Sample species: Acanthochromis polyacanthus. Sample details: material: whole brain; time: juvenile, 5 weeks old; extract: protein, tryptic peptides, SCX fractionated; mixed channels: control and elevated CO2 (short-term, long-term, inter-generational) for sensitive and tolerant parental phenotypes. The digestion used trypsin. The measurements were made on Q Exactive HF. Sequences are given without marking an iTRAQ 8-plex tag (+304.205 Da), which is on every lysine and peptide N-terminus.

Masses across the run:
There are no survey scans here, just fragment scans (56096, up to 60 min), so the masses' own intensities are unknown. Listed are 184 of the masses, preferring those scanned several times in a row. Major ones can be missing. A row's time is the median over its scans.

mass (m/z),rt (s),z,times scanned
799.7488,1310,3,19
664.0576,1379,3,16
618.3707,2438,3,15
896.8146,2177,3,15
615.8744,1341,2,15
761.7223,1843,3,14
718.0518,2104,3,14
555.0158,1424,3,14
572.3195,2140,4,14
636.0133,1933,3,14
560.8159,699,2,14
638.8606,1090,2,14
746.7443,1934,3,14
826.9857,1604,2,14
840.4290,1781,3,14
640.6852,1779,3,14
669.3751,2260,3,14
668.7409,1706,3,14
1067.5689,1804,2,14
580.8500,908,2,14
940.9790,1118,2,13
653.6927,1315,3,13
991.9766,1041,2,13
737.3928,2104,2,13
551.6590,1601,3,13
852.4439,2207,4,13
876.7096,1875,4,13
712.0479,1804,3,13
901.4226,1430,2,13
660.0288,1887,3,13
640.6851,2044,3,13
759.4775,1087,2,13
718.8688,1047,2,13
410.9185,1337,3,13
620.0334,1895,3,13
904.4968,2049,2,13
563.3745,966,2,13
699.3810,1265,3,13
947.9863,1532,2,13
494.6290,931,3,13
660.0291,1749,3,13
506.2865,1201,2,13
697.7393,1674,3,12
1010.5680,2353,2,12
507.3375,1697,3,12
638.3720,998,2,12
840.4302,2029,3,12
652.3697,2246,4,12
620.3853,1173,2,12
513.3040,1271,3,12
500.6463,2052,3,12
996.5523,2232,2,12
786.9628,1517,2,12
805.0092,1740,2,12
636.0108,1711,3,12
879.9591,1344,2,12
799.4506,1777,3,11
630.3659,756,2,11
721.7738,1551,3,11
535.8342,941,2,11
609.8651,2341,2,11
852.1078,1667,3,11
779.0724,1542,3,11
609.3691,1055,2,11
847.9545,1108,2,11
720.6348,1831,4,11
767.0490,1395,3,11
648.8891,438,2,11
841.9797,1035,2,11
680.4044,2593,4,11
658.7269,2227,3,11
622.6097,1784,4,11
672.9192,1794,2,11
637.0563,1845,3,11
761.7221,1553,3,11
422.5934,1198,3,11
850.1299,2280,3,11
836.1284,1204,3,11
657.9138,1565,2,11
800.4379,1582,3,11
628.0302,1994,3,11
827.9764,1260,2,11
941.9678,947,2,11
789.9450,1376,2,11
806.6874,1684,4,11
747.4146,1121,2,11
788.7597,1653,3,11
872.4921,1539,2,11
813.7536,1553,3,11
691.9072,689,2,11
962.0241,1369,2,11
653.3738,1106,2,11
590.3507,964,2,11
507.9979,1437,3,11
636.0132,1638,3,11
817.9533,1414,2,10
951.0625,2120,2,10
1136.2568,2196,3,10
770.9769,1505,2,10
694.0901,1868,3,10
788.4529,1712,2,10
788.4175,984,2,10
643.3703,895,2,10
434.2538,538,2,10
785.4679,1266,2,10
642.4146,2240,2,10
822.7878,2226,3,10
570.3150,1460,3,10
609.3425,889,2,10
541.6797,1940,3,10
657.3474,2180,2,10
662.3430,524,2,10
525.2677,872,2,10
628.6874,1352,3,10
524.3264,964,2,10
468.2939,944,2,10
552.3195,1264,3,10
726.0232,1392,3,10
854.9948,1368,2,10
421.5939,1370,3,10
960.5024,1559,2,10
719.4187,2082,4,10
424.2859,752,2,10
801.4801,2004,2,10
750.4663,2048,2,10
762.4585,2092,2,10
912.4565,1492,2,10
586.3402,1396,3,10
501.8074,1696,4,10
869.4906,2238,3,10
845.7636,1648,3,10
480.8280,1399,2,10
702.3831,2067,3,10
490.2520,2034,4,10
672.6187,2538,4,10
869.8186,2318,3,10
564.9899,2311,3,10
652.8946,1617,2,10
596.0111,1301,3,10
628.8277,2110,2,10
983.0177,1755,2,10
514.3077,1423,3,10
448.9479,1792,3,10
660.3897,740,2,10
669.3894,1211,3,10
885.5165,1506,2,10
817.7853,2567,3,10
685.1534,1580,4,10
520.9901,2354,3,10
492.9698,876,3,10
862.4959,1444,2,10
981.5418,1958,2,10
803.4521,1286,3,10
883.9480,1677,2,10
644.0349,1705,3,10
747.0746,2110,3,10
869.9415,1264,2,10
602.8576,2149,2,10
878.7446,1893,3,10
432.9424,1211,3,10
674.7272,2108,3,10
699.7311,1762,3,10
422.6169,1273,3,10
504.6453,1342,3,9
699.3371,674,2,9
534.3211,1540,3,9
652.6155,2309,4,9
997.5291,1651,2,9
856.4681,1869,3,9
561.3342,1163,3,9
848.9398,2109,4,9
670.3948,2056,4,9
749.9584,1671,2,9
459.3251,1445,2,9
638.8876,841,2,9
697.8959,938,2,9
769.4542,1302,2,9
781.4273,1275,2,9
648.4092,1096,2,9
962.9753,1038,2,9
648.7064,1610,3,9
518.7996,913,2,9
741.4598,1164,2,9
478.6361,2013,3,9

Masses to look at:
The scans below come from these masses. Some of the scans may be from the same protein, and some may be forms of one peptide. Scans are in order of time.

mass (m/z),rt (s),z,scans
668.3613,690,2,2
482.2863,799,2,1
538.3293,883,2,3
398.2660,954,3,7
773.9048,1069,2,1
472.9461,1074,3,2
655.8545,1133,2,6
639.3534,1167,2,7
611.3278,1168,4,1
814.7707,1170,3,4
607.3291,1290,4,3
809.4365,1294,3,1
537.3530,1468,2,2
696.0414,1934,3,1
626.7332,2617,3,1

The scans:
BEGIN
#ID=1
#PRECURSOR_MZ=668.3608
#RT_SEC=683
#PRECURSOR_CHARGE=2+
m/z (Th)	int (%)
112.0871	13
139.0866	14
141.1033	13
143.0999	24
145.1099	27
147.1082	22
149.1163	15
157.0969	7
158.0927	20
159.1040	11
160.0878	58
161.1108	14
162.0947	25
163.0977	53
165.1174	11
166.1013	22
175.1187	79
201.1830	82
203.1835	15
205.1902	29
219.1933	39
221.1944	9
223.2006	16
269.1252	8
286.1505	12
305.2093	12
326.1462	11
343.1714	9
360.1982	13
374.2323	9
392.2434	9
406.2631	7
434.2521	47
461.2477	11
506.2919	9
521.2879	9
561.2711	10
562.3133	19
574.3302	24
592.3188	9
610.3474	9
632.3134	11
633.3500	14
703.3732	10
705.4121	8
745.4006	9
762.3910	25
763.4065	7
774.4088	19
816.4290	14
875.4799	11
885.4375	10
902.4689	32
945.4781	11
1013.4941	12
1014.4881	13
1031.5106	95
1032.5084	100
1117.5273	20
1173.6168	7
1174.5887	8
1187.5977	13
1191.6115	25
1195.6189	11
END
Possible sequences:
1. EQAELTGQR | 0.99
From: Serine/threonine-protein phosphatase PGAM5, mitochondrial (A0A3Q1F9A3)
Annotated peaks: R-NH3 immonium at 112.0871 | y_1-NH3 at 158.0927 | y_1 at 175.1187 | y_2-NH3 at 286.1505 | y_3-NH3 at 343.1714 | y_3 at 360.1982 | a_1 at 406.2631 | b_1 at 434.2521 | y_4 at 461.2477 | b_2 at 562.3133 | y_5 at 574.3302 | b_3 at 633.3500 | y_6 at 703.3732 | b_4 at 762.3910 | y_7 at 774.4088 | b_5 at 875.4799 | y_8-NH3 at 885.4375 | y_8 at 902.4689

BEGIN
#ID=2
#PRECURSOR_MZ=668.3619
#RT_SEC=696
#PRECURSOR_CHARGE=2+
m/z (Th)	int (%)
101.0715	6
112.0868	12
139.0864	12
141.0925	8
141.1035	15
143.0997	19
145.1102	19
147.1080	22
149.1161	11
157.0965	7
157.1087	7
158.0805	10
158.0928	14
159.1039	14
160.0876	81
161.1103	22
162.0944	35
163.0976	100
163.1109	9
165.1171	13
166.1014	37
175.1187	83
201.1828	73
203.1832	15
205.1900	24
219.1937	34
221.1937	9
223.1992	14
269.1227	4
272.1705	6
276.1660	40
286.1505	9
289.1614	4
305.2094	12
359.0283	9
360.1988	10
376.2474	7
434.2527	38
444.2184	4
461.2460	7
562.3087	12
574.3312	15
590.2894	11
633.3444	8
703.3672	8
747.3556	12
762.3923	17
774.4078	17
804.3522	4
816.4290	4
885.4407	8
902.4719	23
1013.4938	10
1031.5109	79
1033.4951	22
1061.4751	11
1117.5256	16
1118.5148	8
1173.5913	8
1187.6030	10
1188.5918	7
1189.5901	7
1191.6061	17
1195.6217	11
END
The same precursor as scan 1 and at about the same time. Shared peaks include scan 1's b_4, y_1, y_3, y_4, y_5, y_6, y_7 and y_8.
Possible sequences:
1. EQAELTGQR | 0.99
From: Serine/threonine-protein phosphatase PGAM5, mitochondrial (A0A3Q1F9A3)
Annotated peaks: Q immonium at 101.0715 | R-NH3 immonium at 112.0868 | y_1-H2O at 157.1087 | y_1-NH3 at 158.0928 | y_1 at 175.1187 | y_2-NH3 at 286.1505 | intact tag at 305.2094 | y_3 at 360.1988 | b_1 at 434.2527 | y_4-NH3 at 444.2184 | y_4 at 461.2460 | b_2 at 562.3087 | y_5 at 574.3312 | b_3 at 633.3444 | y_6 at 703.3672 | b_4 at 762.3923 | y_7 at 774.4078 | y_8-NH3 at 885.4407 | y_8 at 902.4719

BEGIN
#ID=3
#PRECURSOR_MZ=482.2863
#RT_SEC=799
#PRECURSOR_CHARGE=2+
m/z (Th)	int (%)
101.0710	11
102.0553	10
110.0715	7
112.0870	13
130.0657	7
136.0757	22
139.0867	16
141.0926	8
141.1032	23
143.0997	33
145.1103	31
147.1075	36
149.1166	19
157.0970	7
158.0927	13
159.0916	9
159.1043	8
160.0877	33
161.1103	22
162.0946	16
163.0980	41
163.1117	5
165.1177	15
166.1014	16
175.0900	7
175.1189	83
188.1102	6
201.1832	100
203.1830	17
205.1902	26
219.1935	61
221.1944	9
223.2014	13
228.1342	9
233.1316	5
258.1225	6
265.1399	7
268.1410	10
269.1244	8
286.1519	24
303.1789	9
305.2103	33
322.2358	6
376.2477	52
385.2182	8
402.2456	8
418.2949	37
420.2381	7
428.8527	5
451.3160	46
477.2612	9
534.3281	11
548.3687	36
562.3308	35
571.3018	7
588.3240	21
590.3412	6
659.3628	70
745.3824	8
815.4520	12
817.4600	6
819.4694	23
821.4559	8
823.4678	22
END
Possible sequences: unknown

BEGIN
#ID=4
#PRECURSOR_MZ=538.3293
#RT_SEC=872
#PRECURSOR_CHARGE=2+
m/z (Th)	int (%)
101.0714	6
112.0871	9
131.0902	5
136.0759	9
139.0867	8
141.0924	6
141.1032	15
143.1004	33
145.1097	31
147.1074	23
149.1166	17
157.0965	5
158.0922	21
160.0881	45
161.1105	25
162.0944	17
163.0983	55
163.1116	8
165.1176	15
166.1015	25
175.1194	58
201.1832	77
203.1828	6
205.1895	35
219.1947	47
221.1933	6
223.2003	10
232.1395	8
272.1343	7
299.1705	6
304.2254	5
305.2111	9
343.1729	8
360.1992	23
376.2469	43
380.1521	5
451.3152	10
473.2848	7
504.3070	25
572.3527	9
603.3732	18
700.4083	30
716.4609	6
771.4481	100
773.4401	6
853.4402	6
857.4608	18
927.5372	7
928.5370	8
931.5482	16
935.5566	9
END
Possible sequences:
1. AQVLAGGR | 0.99
From: ATP-grasp fold succinyl-CoA synthetase-type domain-containing protein (A0A3Q1HXU6)
Annotated peaks: Q immonium at 101.0714 | R-NH3 immonium at 112.0871 | y_1-NH3 at 158.0922 | y_1 at 175.1194 | y_2 at 232.1395 | y_3-NH3 at 272.1343 | LAGG internal at 299.1705 | intact tag at 305.2111 | y_4-NH3 at 343.1729 | y_4 at 360.1992 | b_1 at 376.2469 | y_5 at 473.2848 | b_2 at 504.3070 | y_6 at 572.3527 | b_3 at 603.3732 | y_7 at 700.4083 | b_4 at 716.4609

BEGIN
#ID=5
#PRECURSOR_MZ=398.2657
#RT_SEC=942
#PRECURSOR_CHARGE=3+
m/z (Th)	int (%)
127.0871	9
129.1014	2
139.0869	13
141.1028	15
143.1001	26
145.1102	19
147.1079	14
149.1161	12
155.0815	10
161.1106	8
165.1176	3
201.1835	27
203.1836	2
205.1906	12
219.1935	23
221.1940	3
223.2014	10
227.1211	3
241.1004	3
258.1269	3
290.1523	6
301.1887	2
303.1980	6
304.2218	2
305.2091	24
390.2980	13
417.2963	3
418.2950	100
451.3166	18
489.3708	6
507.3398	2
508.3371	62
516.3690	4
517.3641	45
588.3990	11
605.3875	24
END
Possible sequences: no reliable match

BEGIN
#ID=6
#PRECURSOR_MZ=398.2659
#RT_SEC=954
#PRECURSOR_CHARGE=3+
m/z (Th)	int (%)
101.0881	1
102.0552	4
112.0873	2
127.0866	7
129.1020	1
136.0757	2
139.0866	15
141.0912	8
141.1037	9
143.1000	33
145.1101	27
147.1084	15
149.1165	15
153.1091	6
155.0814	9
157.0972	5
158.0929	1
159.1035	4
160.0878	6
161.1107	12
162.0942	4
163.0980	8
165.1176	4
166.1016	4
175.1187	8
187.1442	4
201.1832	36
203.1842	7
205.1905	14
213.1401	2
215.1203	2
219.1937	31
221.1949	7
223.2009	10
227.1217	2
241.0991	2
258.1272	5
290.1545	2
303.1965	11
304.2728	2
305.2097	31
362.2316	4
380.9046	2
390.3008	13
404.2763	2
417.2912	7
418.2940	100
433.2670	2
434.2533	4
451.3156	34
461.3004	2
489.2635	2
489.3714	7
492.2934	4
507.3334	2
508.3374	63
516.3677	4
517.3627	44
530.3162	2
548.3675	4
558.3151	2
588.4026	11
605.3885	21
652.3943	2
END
Possible sequences: none found

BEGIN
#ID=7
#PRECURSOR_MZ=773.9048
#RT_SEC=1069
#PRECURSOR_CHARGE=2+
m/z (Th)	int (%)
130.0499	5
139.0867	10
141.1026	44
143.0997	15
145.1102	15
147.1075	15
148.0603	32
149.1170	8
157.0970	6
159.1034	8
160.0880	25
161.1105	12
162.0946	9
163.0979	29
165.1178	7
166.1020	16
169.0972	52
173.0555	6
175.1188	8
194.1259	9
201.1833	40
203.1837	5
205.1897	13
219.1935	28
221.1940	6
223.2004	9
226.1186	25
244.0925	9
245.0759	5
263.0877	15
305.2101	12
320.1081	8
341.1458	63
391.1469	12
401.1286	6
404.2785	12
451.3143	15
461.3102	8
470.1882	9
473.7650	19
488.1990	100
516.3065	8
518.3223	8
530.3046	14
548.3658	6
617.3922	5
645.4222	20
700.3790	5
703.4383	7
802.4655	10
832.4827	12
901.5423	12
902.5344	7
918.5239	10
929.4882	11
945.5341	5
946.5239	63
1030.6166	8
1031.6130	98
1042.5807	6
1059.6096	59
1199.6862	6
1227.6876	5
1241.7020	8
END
Possible sequences:
1. RIEENLPAGDE | 0.99
From: Trafficking protein particle complex subunit (A0A3Q1FNK3)
Annotated peaks: y_1-H2O at 130.0499 | y_1 at 148.0603 | PAG internal at 226.1186 | AGD internal at 244.0925 | y_2-H2O at 245.0759 | y_2 at 263.0877 | intact tag at 305.2101 | y_3 at 320.1081 | PAGD internal at 341.1458 | y_4 at 391.1469 | b_1 at 461.3102 | y_5-H2O at 470.1882 | b_5++ at 473.7650 | y_5 at 488.1990 | b_6++ at 530.3046 | b_10++ at 700.3790 | b_3 at 703.4383 | b_4 at 832.4827 | a_5 at 918.5239 | b_5-NH3 at 929.4882 | b_5 at 946.5239 | a_6 at 1031.6130 | b_6-NH3 at 1042.5807 | b_6 at 1059.6096 | b_8 at 1227.6876

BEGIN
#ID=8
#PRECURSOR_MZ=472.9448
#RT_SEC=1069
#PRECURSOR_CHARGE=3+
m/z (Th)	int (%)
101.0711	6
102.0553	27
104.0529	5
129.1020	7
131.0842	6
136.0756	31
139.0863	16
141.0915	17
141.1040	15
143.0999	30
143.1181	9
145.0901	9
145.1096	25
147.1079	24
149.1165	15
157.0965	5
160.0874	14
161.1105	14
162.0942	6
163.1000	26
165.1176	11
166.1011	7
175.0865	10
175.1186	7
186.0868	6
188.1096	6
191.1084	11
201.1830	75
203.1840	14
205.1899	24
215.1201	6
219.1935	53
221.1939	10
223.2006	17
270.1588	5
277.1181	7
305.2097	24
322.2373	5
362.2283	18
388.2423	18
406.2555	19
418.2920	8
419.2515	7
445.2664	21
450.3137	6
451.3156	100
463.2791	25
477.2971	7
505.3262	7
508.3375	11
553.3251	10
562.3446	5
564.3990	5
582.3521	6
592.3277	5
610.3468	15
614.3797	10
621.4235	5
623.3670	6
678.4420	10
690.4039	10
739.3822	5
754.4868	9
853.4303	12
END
Possible sequences:
1. GTFEGGLK | 0.90
From: ATP-grasp fold succinyl-CoA synthetase-type domain-containing protein (A0A3Q1HXU6)
Annotated peaks: E immonium at 102.0553 | intact tag at 305.2097 | b_1 at 362.2283 | b_2-H2O at 445.2664 | y_1 at 451.3156 | b_2 at 463.2791 | y_2 at 564.3990 | a_3 at 582.3521 | b_3 at 610.3468 | y_3 at 621.4235 | y_4 at 678.4420 | b_4 at 739.3822 | b_6 at 853.4303

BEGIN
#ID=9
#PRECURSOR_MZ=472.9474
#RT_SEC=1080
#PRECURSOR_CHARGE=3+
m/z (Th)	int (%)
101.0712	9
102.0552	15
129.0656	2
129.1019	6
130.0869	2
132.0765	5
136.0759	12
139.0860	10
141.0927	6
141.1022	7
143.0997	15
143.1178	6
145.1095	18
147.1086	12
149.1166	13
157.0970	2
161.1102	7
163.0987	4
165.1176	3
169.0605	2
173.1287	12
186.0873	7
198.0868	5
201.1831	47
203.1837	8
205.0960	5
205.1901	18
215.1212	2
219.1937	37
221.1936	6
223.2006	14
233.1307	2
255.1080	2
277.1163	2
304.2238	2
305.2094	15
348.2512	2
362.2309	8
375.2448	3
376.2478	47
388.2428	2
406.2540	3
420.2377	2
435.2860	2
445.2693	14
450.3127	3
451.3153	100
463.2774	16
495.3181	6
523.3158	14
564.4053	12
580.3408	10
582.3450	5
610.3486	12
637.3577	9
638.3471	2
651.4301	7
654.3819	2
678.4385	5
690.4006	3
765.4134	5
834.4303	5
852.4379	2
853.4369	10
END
Same precursor as scan 8 and at about the same time. The peaks in common include scan 8's b_1, b_2, b_3, b_6, y_1, y_2 and y_4.
Possible sequences:
1. GTFEGGLK | 0.99
From: ATP-grasp fold succinyl-CoA synthetase-type domain-containing protein (A0A3Q1HXU6)
Annotated peaks: E immonium at 102.0552 | intact tag at 305.2094 | b_1 at 362.2309 | a_2 at 435.2860 | b_2-H2O at 445.2693 | y_1 at 451.3153 | b_2 at 463.2774 | y_2 at 564.4053 | a_3 at 582.3450 | b_3 at 610.3486 | y_4 at 678.4385 | b_6 at 853.4369

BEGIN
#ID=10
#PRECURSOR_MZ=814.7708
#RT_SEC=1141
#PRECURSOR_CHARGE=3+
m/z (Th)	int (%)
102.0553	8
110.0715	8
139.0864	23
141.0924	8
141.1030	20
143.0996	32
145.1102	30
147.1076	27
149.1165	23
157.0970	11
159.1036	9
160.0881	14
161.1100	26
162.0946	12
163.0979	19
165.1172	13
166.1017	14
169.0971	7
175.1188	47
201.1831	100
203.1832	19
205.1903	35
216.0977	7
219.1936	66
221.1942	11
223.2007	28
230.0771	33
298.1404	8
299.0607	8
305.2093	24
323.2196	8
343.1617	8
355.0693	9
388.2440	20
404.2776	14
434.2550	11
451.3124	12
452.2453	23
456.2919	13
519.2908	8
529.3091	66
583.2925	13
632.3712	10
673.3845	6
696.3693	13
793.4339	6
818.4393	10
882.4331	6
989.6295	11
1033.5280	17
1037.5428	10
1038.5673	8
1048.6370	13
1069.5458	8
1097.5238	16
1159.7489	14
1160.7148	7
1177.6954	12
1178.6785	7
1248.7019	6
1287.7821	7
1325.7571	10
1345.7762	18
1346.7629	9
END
Possible sequences:
1. M[Oxidation]MLGETNPAESKPGSIR | 0.95
From: Nucleoside diphosphate kinase B (A0A3Q1ERG3)
Annotated peaks: E immonium at 102.0553 | y_1 at 175.1188 | PAE internal at 298.1404 | intact tag at 305.2093 | b_1 at 452.2453 | b_2-CH4SO at 519.2908 | y_5 at 529.3091 | b_2 at 583.2925 | b_3-CH4SO at 632.3712 | y_10++ at 673.3845 | b_3 at 696.3693 | precursor-CH4SO+++ at 793.4339 | b_5-CH4SO at 818.4393 | b_5 at 882.4331 | b_7-CH4SO at 1033.5280 | y_7 at 1048.6370 | b_15-NH3++ at 1069.5458 | b_7 at 1097.5238 | y_8 at 1177.6954 | y_9 at 1248.7019 | y_10 at 1345.7762

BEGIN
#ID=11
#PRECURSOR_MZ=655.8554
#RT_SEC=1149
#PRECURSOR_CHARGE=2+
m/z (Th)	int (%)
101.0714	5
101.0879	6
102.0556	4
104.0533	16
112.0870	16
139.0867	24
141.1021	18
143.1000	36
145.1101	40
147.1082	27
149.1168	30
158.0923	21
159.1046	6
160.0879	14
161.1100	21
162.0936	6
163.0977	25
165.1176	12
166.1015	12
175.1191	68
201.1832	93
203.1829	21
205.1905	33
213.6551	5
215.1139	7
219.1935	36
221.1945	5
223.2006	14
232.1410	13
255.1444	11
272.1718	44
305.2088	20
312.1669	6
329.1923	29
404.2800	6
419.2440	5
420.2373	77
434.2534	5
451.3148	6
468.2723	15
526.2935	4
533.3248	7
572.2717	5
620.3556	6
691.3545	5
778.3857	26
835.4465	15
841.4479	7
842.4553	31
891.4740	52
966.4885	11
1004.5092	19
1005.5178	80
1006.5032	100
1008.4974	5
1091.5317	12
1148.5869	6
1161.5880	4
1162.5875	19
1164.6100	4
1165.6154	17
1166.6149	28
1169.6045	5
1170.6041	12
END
Possible sequences:
1. DISSQMIGR | 0.99
From: ATP-grasp fold succinyl-CoA synthetase-type domain-containing protein (A0A3Q1HXU6)
Annotated peaks: Q immonium at 101.0714 | M immonium at 104.0533 | R-NH3 immonium at 112.0870 | y_1-NH3 at 158.0923 | y_1 at 175.1191 | y_2-NH3 at 215.1139 | y_2 at 232.1410 | b_1 at 420.2373 | b_2 at 533.3248 | b_3 at 620.3556 | y_6 at 691.3545 | y_7 at 778.3857 | b_5 at 835.4465 | y_8 at 891.4740 | b_6 at 966.4885

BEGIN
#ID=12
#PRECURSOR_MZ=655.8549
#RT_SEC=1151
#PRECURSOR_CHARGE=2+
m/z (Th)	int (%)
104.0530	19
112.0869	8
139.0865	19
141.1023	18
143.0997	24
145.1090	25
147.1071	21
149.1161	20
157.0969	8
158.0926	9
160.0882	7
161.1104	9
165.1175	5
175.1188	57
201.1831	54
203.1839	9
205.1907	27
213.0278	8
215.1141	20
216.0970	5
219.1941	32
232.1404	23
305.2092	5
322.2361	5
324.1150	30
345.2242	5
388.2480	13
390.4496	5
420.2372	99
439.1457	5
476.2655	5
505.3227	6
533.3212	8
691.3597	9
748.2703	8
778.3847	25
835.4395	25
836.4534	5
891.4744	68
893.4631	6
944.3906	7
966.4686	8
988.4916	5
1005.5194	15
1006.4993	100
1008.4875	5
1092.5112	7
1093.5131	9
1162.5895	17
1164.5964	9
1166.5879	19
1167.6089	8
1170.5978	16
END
Same precursor as scan 11 and at about the same time. The peaks in common include scan 11's b_2, b_5, b_6, y_1, y_2, y_6, y_7 and y_8.
Possible sequences:
1. DISSQMIGR | 0.99
From: ATP-grasp fold succinyl-CoA synthetase-type domain-containing protein (A0A3Q1HXU6)
Annotated peaks: M immonium at 104.0530 | R-NH3 immonium at 112.0869 | y_1-NH3 at 158.0926 | y_1 at 175.1188 | y_2-NH3 at 215.1141 | y_2 at 232.1404 | y_3 at 345.2242 | b_1 at 420.2372 | y_4 at 476.2655 | a_2 at 505.3227 | b_2 at 533.3212 | y_6 at 691.3597 | y_7 at 778.3847 | b_5 at 835.4395 | y_8 at 891.4744 | b_6 at 966.4686

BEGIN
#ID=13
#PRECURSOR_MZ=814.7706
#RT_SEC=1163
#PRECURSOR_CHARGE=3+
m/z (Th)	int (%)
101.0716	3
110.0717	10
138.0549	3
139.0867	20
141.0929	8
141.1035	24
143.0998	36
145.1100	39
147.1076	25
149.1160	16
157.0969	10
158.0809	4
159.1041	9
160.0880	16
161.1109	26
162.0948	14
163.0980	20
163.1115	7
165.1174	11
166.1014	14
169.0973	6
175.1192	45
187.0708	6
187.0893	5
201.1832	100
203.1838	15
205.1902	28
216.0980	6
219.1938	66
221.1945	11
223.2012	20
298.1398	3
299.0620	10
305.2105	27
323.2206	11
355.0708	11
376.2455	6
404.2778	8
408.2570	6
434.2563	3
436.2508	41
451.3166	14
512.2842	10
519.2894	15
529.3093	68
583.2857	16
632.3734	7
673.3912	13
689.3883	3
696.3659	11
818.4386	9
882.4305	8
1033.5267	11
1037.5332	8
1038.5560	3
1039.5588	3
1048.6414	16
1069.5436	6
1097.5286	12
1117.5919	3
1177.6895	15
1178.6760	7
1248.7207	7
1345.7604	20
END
The same precursor as scan 10 and at about the same time. A modification may sit on another residue here, which would move the fragments between the two sites. Shared peaks include scan 10's b_7, y_1, y_5, y_7, y_8, y_9, y_10 and y_10++.
Possible sequences:
1. MM[Oxidation]LGETNPAESKPGSIR | 0.95
From: Nucleoside diphosphate kinase B (A0A3Q1ERG3)
Annotated peaks: y_1 at 175.1192 | PAE internal at 298.1398 | intact tag at 305.2105 | a_1 at 408.2570 | b_1 at 436.2508 | y_5-NH3 at 512.2842 | b_2-CH4SO at 519.2894 | y_5 at 529.3093 | b_2 at 583.2857 | b_3-CH4SO at 632.3734 | y_10++ at 673.3912 | b_3 at 696.3659 | b_5-CH4SO at 818.4386 | b_5 at 882.4305 | b_7-CH4SO at 1033.5267 | y_7 at 1048.6414 | b_15-NH3++ at 1069.5436 | b_7 at 1097.5286 | y_8 at 1177.6895 | y_9 at 1248.7207 | y_10 at 1345.7604

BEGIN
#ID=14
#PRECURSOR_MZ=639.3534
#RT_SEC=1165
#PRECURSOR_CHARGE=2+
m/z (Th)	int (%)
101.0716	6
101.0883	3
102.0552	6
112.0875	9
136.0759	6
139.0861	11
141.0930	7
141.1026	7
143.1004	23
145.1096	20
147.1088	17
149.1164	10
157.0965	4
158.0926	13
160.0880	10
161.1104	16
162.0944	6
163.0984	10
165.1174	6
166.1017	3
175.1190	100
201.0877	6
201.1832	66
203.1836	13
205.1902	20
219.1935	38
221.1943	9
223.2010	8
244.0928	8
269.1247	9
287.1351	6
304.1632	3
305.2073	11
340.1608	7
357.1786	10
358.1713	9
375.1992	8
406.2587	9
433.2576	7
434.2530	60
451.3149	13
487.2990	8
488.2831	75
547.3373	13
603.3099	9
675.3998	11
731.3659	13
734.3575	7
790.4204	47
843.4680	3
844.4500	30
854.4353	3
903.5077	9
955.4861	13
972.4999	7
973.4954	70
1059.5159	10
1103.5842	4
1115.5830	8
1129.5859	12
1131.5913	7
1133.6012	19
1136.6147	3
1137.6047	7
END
Possible sequences:
1. ELENLAER | 0.25
2. ELENALER | 0.15
Two adjacent residues could be the other way round.
Annotated peaks under the best match: E immonium at 102.0552 | R-NH3 immonium at 112.0875 | y_1-NH3 at 158.0926 | y_1 at 175.1190 | AE internal at 201.0877 | EN internal at 244.0928 | y_2-NH3 at 287.1351 | y_2 at 304.1632 | y_6-H2O++ at 357.1786 | y_3-NH3 at 358.1713 | y_3 at 375.1992 | a_1 at 406.2587 | b_1 at 434.2530 | y_4 at 488.2831 | b_2 at 547.3373 | y_6 at 731.3659 | b_4 at 790.4204 | y_7 at 844.4500 | b_5 at 903.5077 | b_7 at 1103.5842

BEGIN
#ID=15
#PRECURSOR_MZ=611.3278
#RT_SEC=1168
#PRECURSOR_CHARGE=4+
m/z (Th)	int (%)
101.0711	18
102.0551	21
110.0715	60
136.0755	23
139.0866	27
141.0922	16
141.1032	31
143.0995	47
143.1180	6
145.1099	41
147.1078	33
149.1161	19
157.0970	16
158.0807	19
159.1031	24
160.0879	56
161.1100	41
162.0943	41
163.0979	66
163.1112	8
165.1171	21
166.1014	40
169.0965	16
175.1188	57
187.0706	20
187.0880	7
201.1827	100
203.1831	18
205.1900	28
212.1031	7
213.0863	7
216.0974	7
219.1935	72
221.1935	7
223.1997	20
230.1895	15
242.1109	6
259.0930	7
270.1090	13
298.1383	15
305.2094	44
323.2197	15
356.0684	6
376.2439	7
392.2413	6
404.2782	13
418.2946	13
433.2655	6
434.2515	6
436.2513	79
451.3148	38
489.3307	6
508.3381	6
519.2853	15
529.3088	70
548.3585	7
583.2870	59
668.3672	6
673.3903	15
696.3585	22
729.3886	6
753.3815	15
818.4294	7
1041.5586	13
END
Same neutral mass as scan 13, in a different charge state and at about the same time. Shared peaks include scan 13's b_1, b_2, y_1, y_5 and y_10++.
Possible sequences:
1. MM[Oxidation]LGETNPAESKPGSIR | 0.90
From: Nucleoside diphosphate kinase B (A0A3Q1ERG3)
Annotated peaks: E immonium at 102.0551 | y_1 at 175.1188 | intact tag at 305.2094 | b_1 at 436.2513 | b_2-CH4SO at 519.2853 | y_5 at 529.3088 | b_2 at 583.2870 | y_10++ at 673.3903

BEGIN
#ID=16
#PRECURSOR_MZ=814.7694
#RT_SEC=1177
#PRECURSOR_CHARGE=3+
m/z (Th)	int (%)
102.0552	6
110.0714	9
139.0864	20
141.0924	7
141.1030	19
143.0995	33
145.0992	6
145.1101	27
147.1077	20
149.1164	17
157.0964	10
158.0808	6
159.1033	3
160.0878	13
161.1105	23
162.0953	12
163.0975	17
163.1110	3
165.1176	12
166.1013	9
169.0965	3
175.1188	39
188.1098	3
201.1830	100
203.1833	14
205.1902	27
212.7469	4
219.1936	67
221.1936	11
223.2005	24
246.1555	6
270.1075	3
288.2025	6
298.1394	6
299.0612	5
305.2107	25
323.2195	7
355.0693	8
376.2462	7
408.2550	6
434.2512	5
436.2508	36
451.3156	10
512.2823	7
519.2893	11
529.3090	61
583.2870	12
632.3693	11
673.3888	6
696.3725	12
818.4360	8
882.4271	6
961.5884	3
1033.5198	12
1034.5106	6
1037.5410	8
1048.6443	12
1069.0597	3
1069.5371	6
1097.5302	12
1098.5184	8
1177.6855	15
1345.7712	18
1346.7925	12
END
The same precursor as scan 13 and at about the same time. The peaks in common include that scan's b_5, b_7, y_1, y_5, y_7, y_8, y_10 and y_10++.
Possible sequences:
1. MM[Oxidation]LGETNPAESKPGSIR | 0.95
From: Nucleoside diphosphate kinase B (A0A3Q1ERG3)
Annotated peaks: E immonium at 102.0552 | y_1 at 175.1188 | y_2 at 288.2025 | PAE internal at 298.1394 | intact tag at 305.2107 | a_1 at 408.2550 | b_1 at 436.2508 | y_5-NH3 at 512.2823 | b_2-CH4SO at 519.2893 | y_5 at 529.3090 | b_2 at 583.2870 | b_3-CH4SO at 632.3693 | y_10++ at 673.3888 | b_3 at 696.3725 | b_5-CH4SO at 818.4360 | b_5 at 882.4271 | y_7 at 1048.6443 | b_15-NH3++ at 1069.5371 | b_7 at 1097.5302 | y_8 at 1177.6855 | y_10 at 1345.7712

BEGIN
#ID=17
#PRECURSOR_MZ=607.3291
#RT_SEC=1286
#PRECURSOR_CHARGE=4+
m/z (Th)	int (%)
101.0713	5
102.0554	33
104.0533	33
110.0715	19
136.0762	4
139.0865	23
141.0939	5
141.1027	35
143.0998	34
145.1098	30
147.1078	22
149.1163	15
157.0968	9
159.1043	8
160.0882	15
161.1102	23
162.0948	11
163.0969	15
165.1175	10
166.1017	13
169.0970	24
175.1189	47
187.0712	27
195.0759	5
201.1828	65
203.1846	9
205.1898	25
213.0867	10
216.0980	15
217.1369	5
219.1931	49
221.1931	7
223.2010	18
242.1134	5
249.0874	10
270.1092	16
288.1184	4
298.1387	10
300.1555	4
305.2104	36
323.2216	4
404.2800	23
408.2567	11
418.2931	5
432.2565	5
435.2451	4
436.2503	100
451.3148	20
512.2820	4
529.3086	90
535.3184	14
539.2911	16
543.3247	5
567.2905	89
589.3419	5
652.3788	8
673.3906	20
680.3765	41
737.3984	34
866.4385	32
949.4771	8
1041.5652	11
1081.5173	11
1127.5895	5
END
Relative to scan 15, this peptide measures about 15.99 Da lighter. The peaks in common include scan 15's b_1, y_1, y_5 and y_10++. Moved by the same mass: that scan's b_2 to 567.2905.
Possible sequences:
1. MMLGETNPAESKPGSIR | 0.99
From: Nucleoside diphosphate kinase B (A0A3Q1ERG3)
Annotated peaks: E immonium at 102.0554 | M immonium at 104.0533 | PA-CO internal at 141.1027 | PA internal at 169.0970 | y_1 at 175.1189 | GE internal at 187.0712 | TN internal at 216.0980 | PGS internal at 242.1134 | GET-H2O internal at 270.1092 | GET internal at 288.1184 | PAE internal at 298.1387 | LGE internal at 300.1555 | intact tag at 305.2104 | a_1 at 408.2567 | y_4 at 432.2565 | b_1 at 436.2503 | y_5-NH3 at 512.2820 | y_5 at 529.3086 | a_2 at 539.2911 | b_2 at 567.2905 | y_8++ at 589.3419 | a_3 at 652.3788 | y_10++ at 673.3906 | b_3 at 680.3765 | b_4 at 737.3984 | b_5 at 866.4385 | b_6-H2O at 949.4771

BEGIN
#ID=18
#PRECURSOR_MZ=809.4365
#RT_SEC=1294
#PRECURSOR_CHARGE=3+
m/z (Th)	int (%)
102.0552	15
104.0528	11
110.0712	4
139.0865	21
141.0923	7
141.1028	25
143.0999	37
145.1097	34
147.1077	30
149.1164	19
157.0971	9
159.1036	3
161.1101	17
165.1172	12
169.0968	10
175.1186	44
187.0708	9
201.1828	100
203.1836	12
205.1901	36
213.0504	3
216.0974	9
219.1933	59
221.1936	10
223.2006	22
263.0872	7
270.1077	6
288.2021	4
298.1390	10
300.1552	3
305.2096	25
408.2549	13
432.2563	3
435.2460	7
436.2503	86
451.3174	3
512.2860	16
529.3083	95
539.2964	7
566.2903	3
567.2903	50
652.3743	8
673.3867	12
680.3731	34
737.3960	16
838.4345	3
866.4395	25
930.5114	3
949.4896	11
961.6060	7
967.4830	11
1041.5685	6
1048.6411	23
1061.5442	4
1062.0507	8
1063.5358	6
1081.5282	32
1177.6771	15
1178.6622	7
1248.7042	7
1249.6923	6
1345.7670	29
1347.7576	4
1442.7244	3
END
Same neutral mass as scan 17, in a different charge state and at about the same time. The peaks in common include scan 17's b_2, b_3, b_4, b_5, y_1, y_4, y_5 and y_10++.
Possible sequences:
1. MMLGETNPAESKPGSIR | 0.99
From: Nucleoside diphosphate kinase B (A0A3Q1ERG3)
Annotated peaks: E immonium at 102.0552 | M immonium at 104.0528 | PA-CO internal at 141.1028 | PA internal at 169.0968 | y_1 at 175.1186 | GE internal at 187.0708 | TN internal at 216.0974 | y_2 at 288.2021 | PAE internal at 298.1390 | LGE internal at 300.1552 | intact tag at 305.2096 | a_1 at 408.2549 | y_4 at 432.2563 | b_1 at 436.2503 | y_5-NH3 at 512.2860 | y_5 at 529.3083 | a_2 at 539.2964 | b_2 at 567.2903 | a_3 at 652.3743 | y_10++ at 673.3867 | b_3 at 680.3731 | b_4 at 737.3960 | b_5 at 866.4395 | y_15++ at 930.5114 | b_12++ at 949.4896 | y_6 at 961.6060 | b_6 at 967.4830 | y_7 at 1048.6411 | b_15-NH3++ at 1061.5442 | b_15-NH3++ M+1 at 1062.0507 | b_7 at 1081.5282 | y_8 at 1177.6771 | y_9 at 1248.7042 | y_10 at 1345.7670

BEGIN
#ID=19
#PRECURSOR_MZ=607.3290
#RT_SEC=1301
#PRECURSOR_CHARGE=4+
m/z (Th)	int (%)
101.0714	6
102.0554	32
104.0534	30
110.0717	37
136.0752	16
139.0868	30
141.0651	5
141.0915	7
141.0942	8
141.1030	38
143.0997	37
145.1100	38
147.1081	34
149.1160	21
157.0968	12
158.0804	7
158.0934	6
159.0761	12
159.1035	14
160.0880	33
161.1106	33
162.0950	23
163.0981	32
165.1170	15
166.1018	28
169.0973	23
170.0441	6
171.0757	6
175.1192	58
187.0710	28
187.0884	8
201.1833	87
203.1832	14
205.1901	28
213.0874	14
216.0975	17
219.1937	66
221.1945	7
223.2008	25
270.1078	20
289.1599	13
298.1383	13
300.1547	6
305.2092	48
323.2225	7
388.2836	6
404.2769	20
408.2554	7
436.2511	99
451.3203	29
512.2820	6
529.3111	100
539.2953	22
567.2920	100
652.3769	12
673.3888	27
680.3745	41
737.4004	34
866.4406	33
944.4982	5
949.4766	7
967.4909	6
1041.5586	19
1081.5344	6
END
The same precursor as scan 17 and at about the same time. Shared peaks include that scan's b_1, b_2, b_3, b_4, b_5, y_1, y_5 and y_10++.
Possible sequences:
1. MMLGETNPAESKPGSIR | 0.99
From: Nucleoside diphosphate kinase B (A0A3Q1ERG3)
Annotated peaks: E immonium at 102.0554 | M immonium at 104.0534 | y_1-NH3 at 158.0934 | y_1 at 175.1192 | PAE internal at 298.1383 | LGE internal at 300.1547 | a_1 at 408.2554 | b_1 at 436.2511 | y_5-NH3 at 512.2820 | y_5 at 529.3111 | a_2 at 539.2953 | b_2 at 567.2920 | a_3 at 652.3769 | y_10++ at 673.3888 | b_3 at 680.3745 | b_4 at 737.4004 | b_5 at 866.4406 | b_6-H2O at 949.4766 | b_6 at 967.4909 | b_7 at 1081.5344

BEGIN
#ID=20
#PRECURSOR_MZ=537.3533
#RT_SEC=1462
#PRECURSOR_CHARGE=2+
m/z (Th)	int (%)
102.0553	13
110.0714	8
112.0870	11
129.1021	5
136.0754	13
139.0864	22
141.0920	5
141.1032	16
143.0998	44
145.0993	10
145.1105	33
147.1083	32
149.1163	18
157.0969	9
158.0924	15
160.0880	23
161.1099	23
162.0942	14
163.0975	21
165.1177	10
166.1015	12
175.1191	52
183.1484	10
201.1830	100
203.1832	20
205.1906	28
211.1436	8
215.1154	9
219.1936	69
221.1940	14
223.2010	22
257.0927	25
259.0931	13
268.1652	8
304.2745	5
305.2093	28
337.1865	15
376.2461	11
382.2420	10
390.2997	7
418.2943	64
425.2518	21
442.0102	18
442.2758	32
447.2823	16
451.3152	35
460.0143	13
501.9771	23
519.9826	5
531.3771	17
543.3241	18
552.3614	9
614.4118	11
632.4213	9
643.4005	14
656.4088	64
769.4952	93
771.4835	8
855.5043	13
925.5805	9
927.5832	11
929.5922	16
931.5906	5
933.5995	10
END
Possible sequences:
1. ILTPLGR | 0.95
From: Serine/threonine-protein phosphatase PGAM5, mitochondrial (A0A3Q1F9A3)
Annotated peaks: R-NH3 immonium at 112.0870 | y_1-NH3 at 158.0924 | y_1 at 175.1191 | y_2-NH3 at 215.1154 | PLG internal at 268.1652 | intact tag at 305.2093 | a_1 at 390.2997 | b_1 at 418.2943 | y_4-NH3 at 425.2518 | y_4 at 442.2758 | b_2 at 531.3771 | y_5 at 543.3241 | b_3-H2O at 614.4118 | b_3 at 632.4213 | y_6 at 656.4088

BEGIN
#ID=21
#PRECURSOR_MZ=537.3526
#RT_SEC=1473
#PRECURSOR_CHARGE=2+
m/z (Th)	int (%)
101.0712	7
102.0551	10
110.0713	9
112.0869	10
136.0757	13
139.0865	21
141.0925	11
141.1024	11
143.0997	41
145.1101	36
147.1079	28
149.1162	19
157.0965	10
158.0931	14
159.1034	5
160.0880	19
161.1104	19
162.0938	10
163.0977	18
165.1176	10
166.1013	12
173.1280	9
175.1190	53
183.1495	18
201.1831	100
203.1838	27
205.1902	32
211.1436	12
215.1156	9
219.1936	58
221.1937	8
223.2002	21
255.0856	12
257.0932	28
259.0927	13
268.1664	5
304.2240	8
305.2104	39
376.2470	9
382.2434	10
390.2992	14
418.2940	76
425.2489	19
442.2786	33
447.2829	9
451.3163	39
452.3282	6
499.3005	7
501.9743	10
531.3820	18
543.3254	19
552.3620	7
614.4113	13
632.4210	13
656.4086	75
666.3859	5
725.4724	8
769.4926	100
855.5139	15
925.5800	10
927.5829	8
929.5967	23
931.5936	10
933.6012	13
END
Same precursor as scan 20 and at about the same time. Shared peaks include that scan's b_1, b_2, b_3, y_1, y_4, y_5 and y_6.
Possible sequences:
1. ILTPLGR | 0.90
From: Serine/threonine-protein phosphatase PGAM5, mitochondrial (A0A3Q1F9A3)
Annotated peaks: R-NH3 immonium at 112.0869 | y_1-NH3 at 158.0931 | y_1 at 175.1190 | y_2-NH3 at 215.1156 | PLG internal at 268.1664 | intact tag at 305.2104 | a_1 at 390.2992 | b_1 at 418.2940 | y_4-NH3 at 425.2489 | y_4 at 442.2786 | b_2 at 531.3820 | y_5 at 543.3254 | b_3-H2O at 614.4113 | b_3 at 632.4210 | y_6 at 656.4086

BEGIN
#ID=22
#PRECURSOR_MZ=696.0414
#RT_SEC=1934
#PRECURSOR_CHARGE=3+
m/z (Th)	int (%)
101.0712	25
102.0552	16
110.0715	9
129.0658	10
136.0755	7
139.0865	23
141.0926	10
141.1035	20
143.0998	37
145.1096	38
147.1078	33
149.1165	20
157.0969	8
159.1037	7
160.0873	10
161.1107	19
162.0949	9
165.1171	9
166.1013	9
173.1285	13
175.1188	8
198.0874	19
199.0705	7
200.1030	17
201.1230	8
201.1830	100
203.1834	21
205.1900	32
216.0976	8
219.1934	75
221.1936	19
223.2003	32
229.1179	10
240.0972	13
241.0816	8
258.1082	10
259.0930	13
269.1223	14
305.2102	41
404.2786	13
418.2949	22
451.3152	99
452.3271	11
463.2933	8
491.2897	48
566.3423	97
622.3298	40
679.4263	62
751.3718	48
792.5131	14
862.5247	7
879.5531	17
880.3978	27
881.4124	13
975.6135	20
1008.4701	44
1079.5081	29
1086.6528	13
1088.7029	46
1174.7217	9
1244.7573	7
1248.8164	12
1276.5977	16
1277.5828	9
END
Possible sequences:
1. WMEEQAQSLIDK | 0.99
From: U1 small nuclear ribonucleoprotein C (SNRPC, A0A3Q1GE76)
Annotated peaks: Q immonium at 101.0712 | E immonium at 102.0552 | intact tag at 305.2102 | y_1 at 451.3152 | a_1 at 463.2933 | b_1 at 491.2897 | y_2 at 566.3423 | b_2 at 622.3298 | y_3 at 679.4263 | b_3 at 751.3718 | y_4 at 792.5131 | b_5 at 1008.4701 | b_6 at 1079.5081 | b_8-H2O at 1276.5977 | b_8-NH3 at 1277.5828

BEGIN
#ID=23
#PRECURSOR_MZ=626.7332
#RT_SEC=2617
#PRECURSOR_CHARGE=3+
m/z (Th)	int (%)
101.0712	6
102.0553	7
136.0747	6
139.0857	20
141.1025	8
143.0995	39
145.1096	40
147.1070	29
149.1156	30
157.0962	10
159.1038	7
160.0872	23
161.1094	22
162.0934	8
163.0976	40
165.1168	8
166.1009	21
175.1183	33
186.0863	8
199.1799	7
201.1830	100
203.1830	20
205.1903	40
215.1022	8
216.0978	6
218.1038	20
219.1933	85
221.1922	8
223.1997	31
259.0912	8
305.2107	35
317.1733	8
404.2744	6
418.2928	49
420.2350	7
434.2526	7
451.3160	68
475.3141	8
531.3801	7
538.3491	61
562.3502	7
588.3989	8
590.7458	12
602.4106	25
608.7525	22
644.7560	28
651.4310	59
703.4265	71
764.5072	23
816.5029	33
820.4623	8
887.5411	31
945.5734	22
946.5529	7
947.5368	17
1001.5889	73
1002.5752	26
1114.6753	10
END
Possible sequences:
1. LGIDLANLLLSK | 0.99
From: hydroxymethylbilane synthase (A0A3Q1EG31)
Annotated peaks: intact tag at 305.2107 | b_1 at 418.2928 | y_1 at 451.3160 | b_2 at 475.3141 | y_2 at 538.3491 | b_3 at 588.3989 | y_3 at 651.4310 | b_4 at 703.4265 | y_4 at 764.5072 | b_5 at 816.5029 | b_6 at 887.5411 | b_7 at 1001.5889 | b_8 at 1114.6753

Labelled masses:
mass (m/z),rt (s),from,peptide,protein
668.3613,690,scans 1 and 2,EQAELTGQR,"Serine/threonine-protein phosphatase PGAM5, mitochondrial (A0A3Q1F9A3)"
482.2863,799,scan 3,no label,-
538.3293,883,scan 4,AQVLAGGR,ATP-grasp fold succinyl-CoA synthetase-type domain-containing protein (A0A3Q1HXU6)
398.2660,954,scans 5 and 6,no label,-
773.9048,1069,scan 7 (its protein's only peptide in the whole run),RIEENLPAGDE,Trafficking protein particle complex subunit (A0A3Q1FNK3) (rests on one peptide)
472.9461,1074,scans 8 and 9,GTFEGGLK,ATP-grasp fold succinyl-CoA synthetase-type domain-containing protein (A0A3Q1HXU6)
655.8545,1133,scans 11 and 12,DISSQMIGR,ATP-grasp fold succinyl-CoA synthetase-type domain-containing protein (A0A3Q1HXU6)
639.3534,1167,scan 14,ELENLAER (only a guess),-
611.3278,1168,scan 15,MM[Oxidation]LGETNPAESKPGSIR,Nucleoside diphosphate kinase B (A0A3Q1ERG3)
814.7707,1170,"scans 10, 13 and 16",MM[Oxidation]LGETNPAESKPGSIR,Nucleoside diphosphate kinase B (A0A3Q1ERG3)
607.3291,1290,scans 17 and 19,MMLGETNPAESKPGSIR,Nucleoside diphosphate kinase B (A0A3Q1ERG3)
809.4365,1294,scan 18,MMLGETNPAESKPGSIR,Nucleoside diphosphate kinase B (A0A3Q1ERG3)
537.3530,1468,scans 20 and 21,ILTPLGR,"Serine/threonine-protein phosphatase PGAM5, mitochondrial (A0A3Q1F9A3)"
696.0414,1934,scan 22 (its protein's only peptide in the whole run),WMEEQAQSLIDK,SNRPC (rests on one peptide)
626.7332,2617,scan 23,LGIDLANLLLSK,hydroxymethylbilane synthase (A0A3Q1EG31)

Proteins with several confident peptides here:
- Scans 1, 2, 20 and 21: 2 peptides of Serine/threonine-protein phosphatase PGAM5, mitochondrial (A0A3Q1F9A3). These scans cover residues 130-145 of its 300 residues.
- Scans 4, 8, 9, 11 and 12: 3 peptides of ATP-grasp fold succinyl-CoA synthetase-type domain-containing protein (A0A3Q1HXU6). These scans cover residues 41-48, 51-58 and 72-80 of its 171 residues.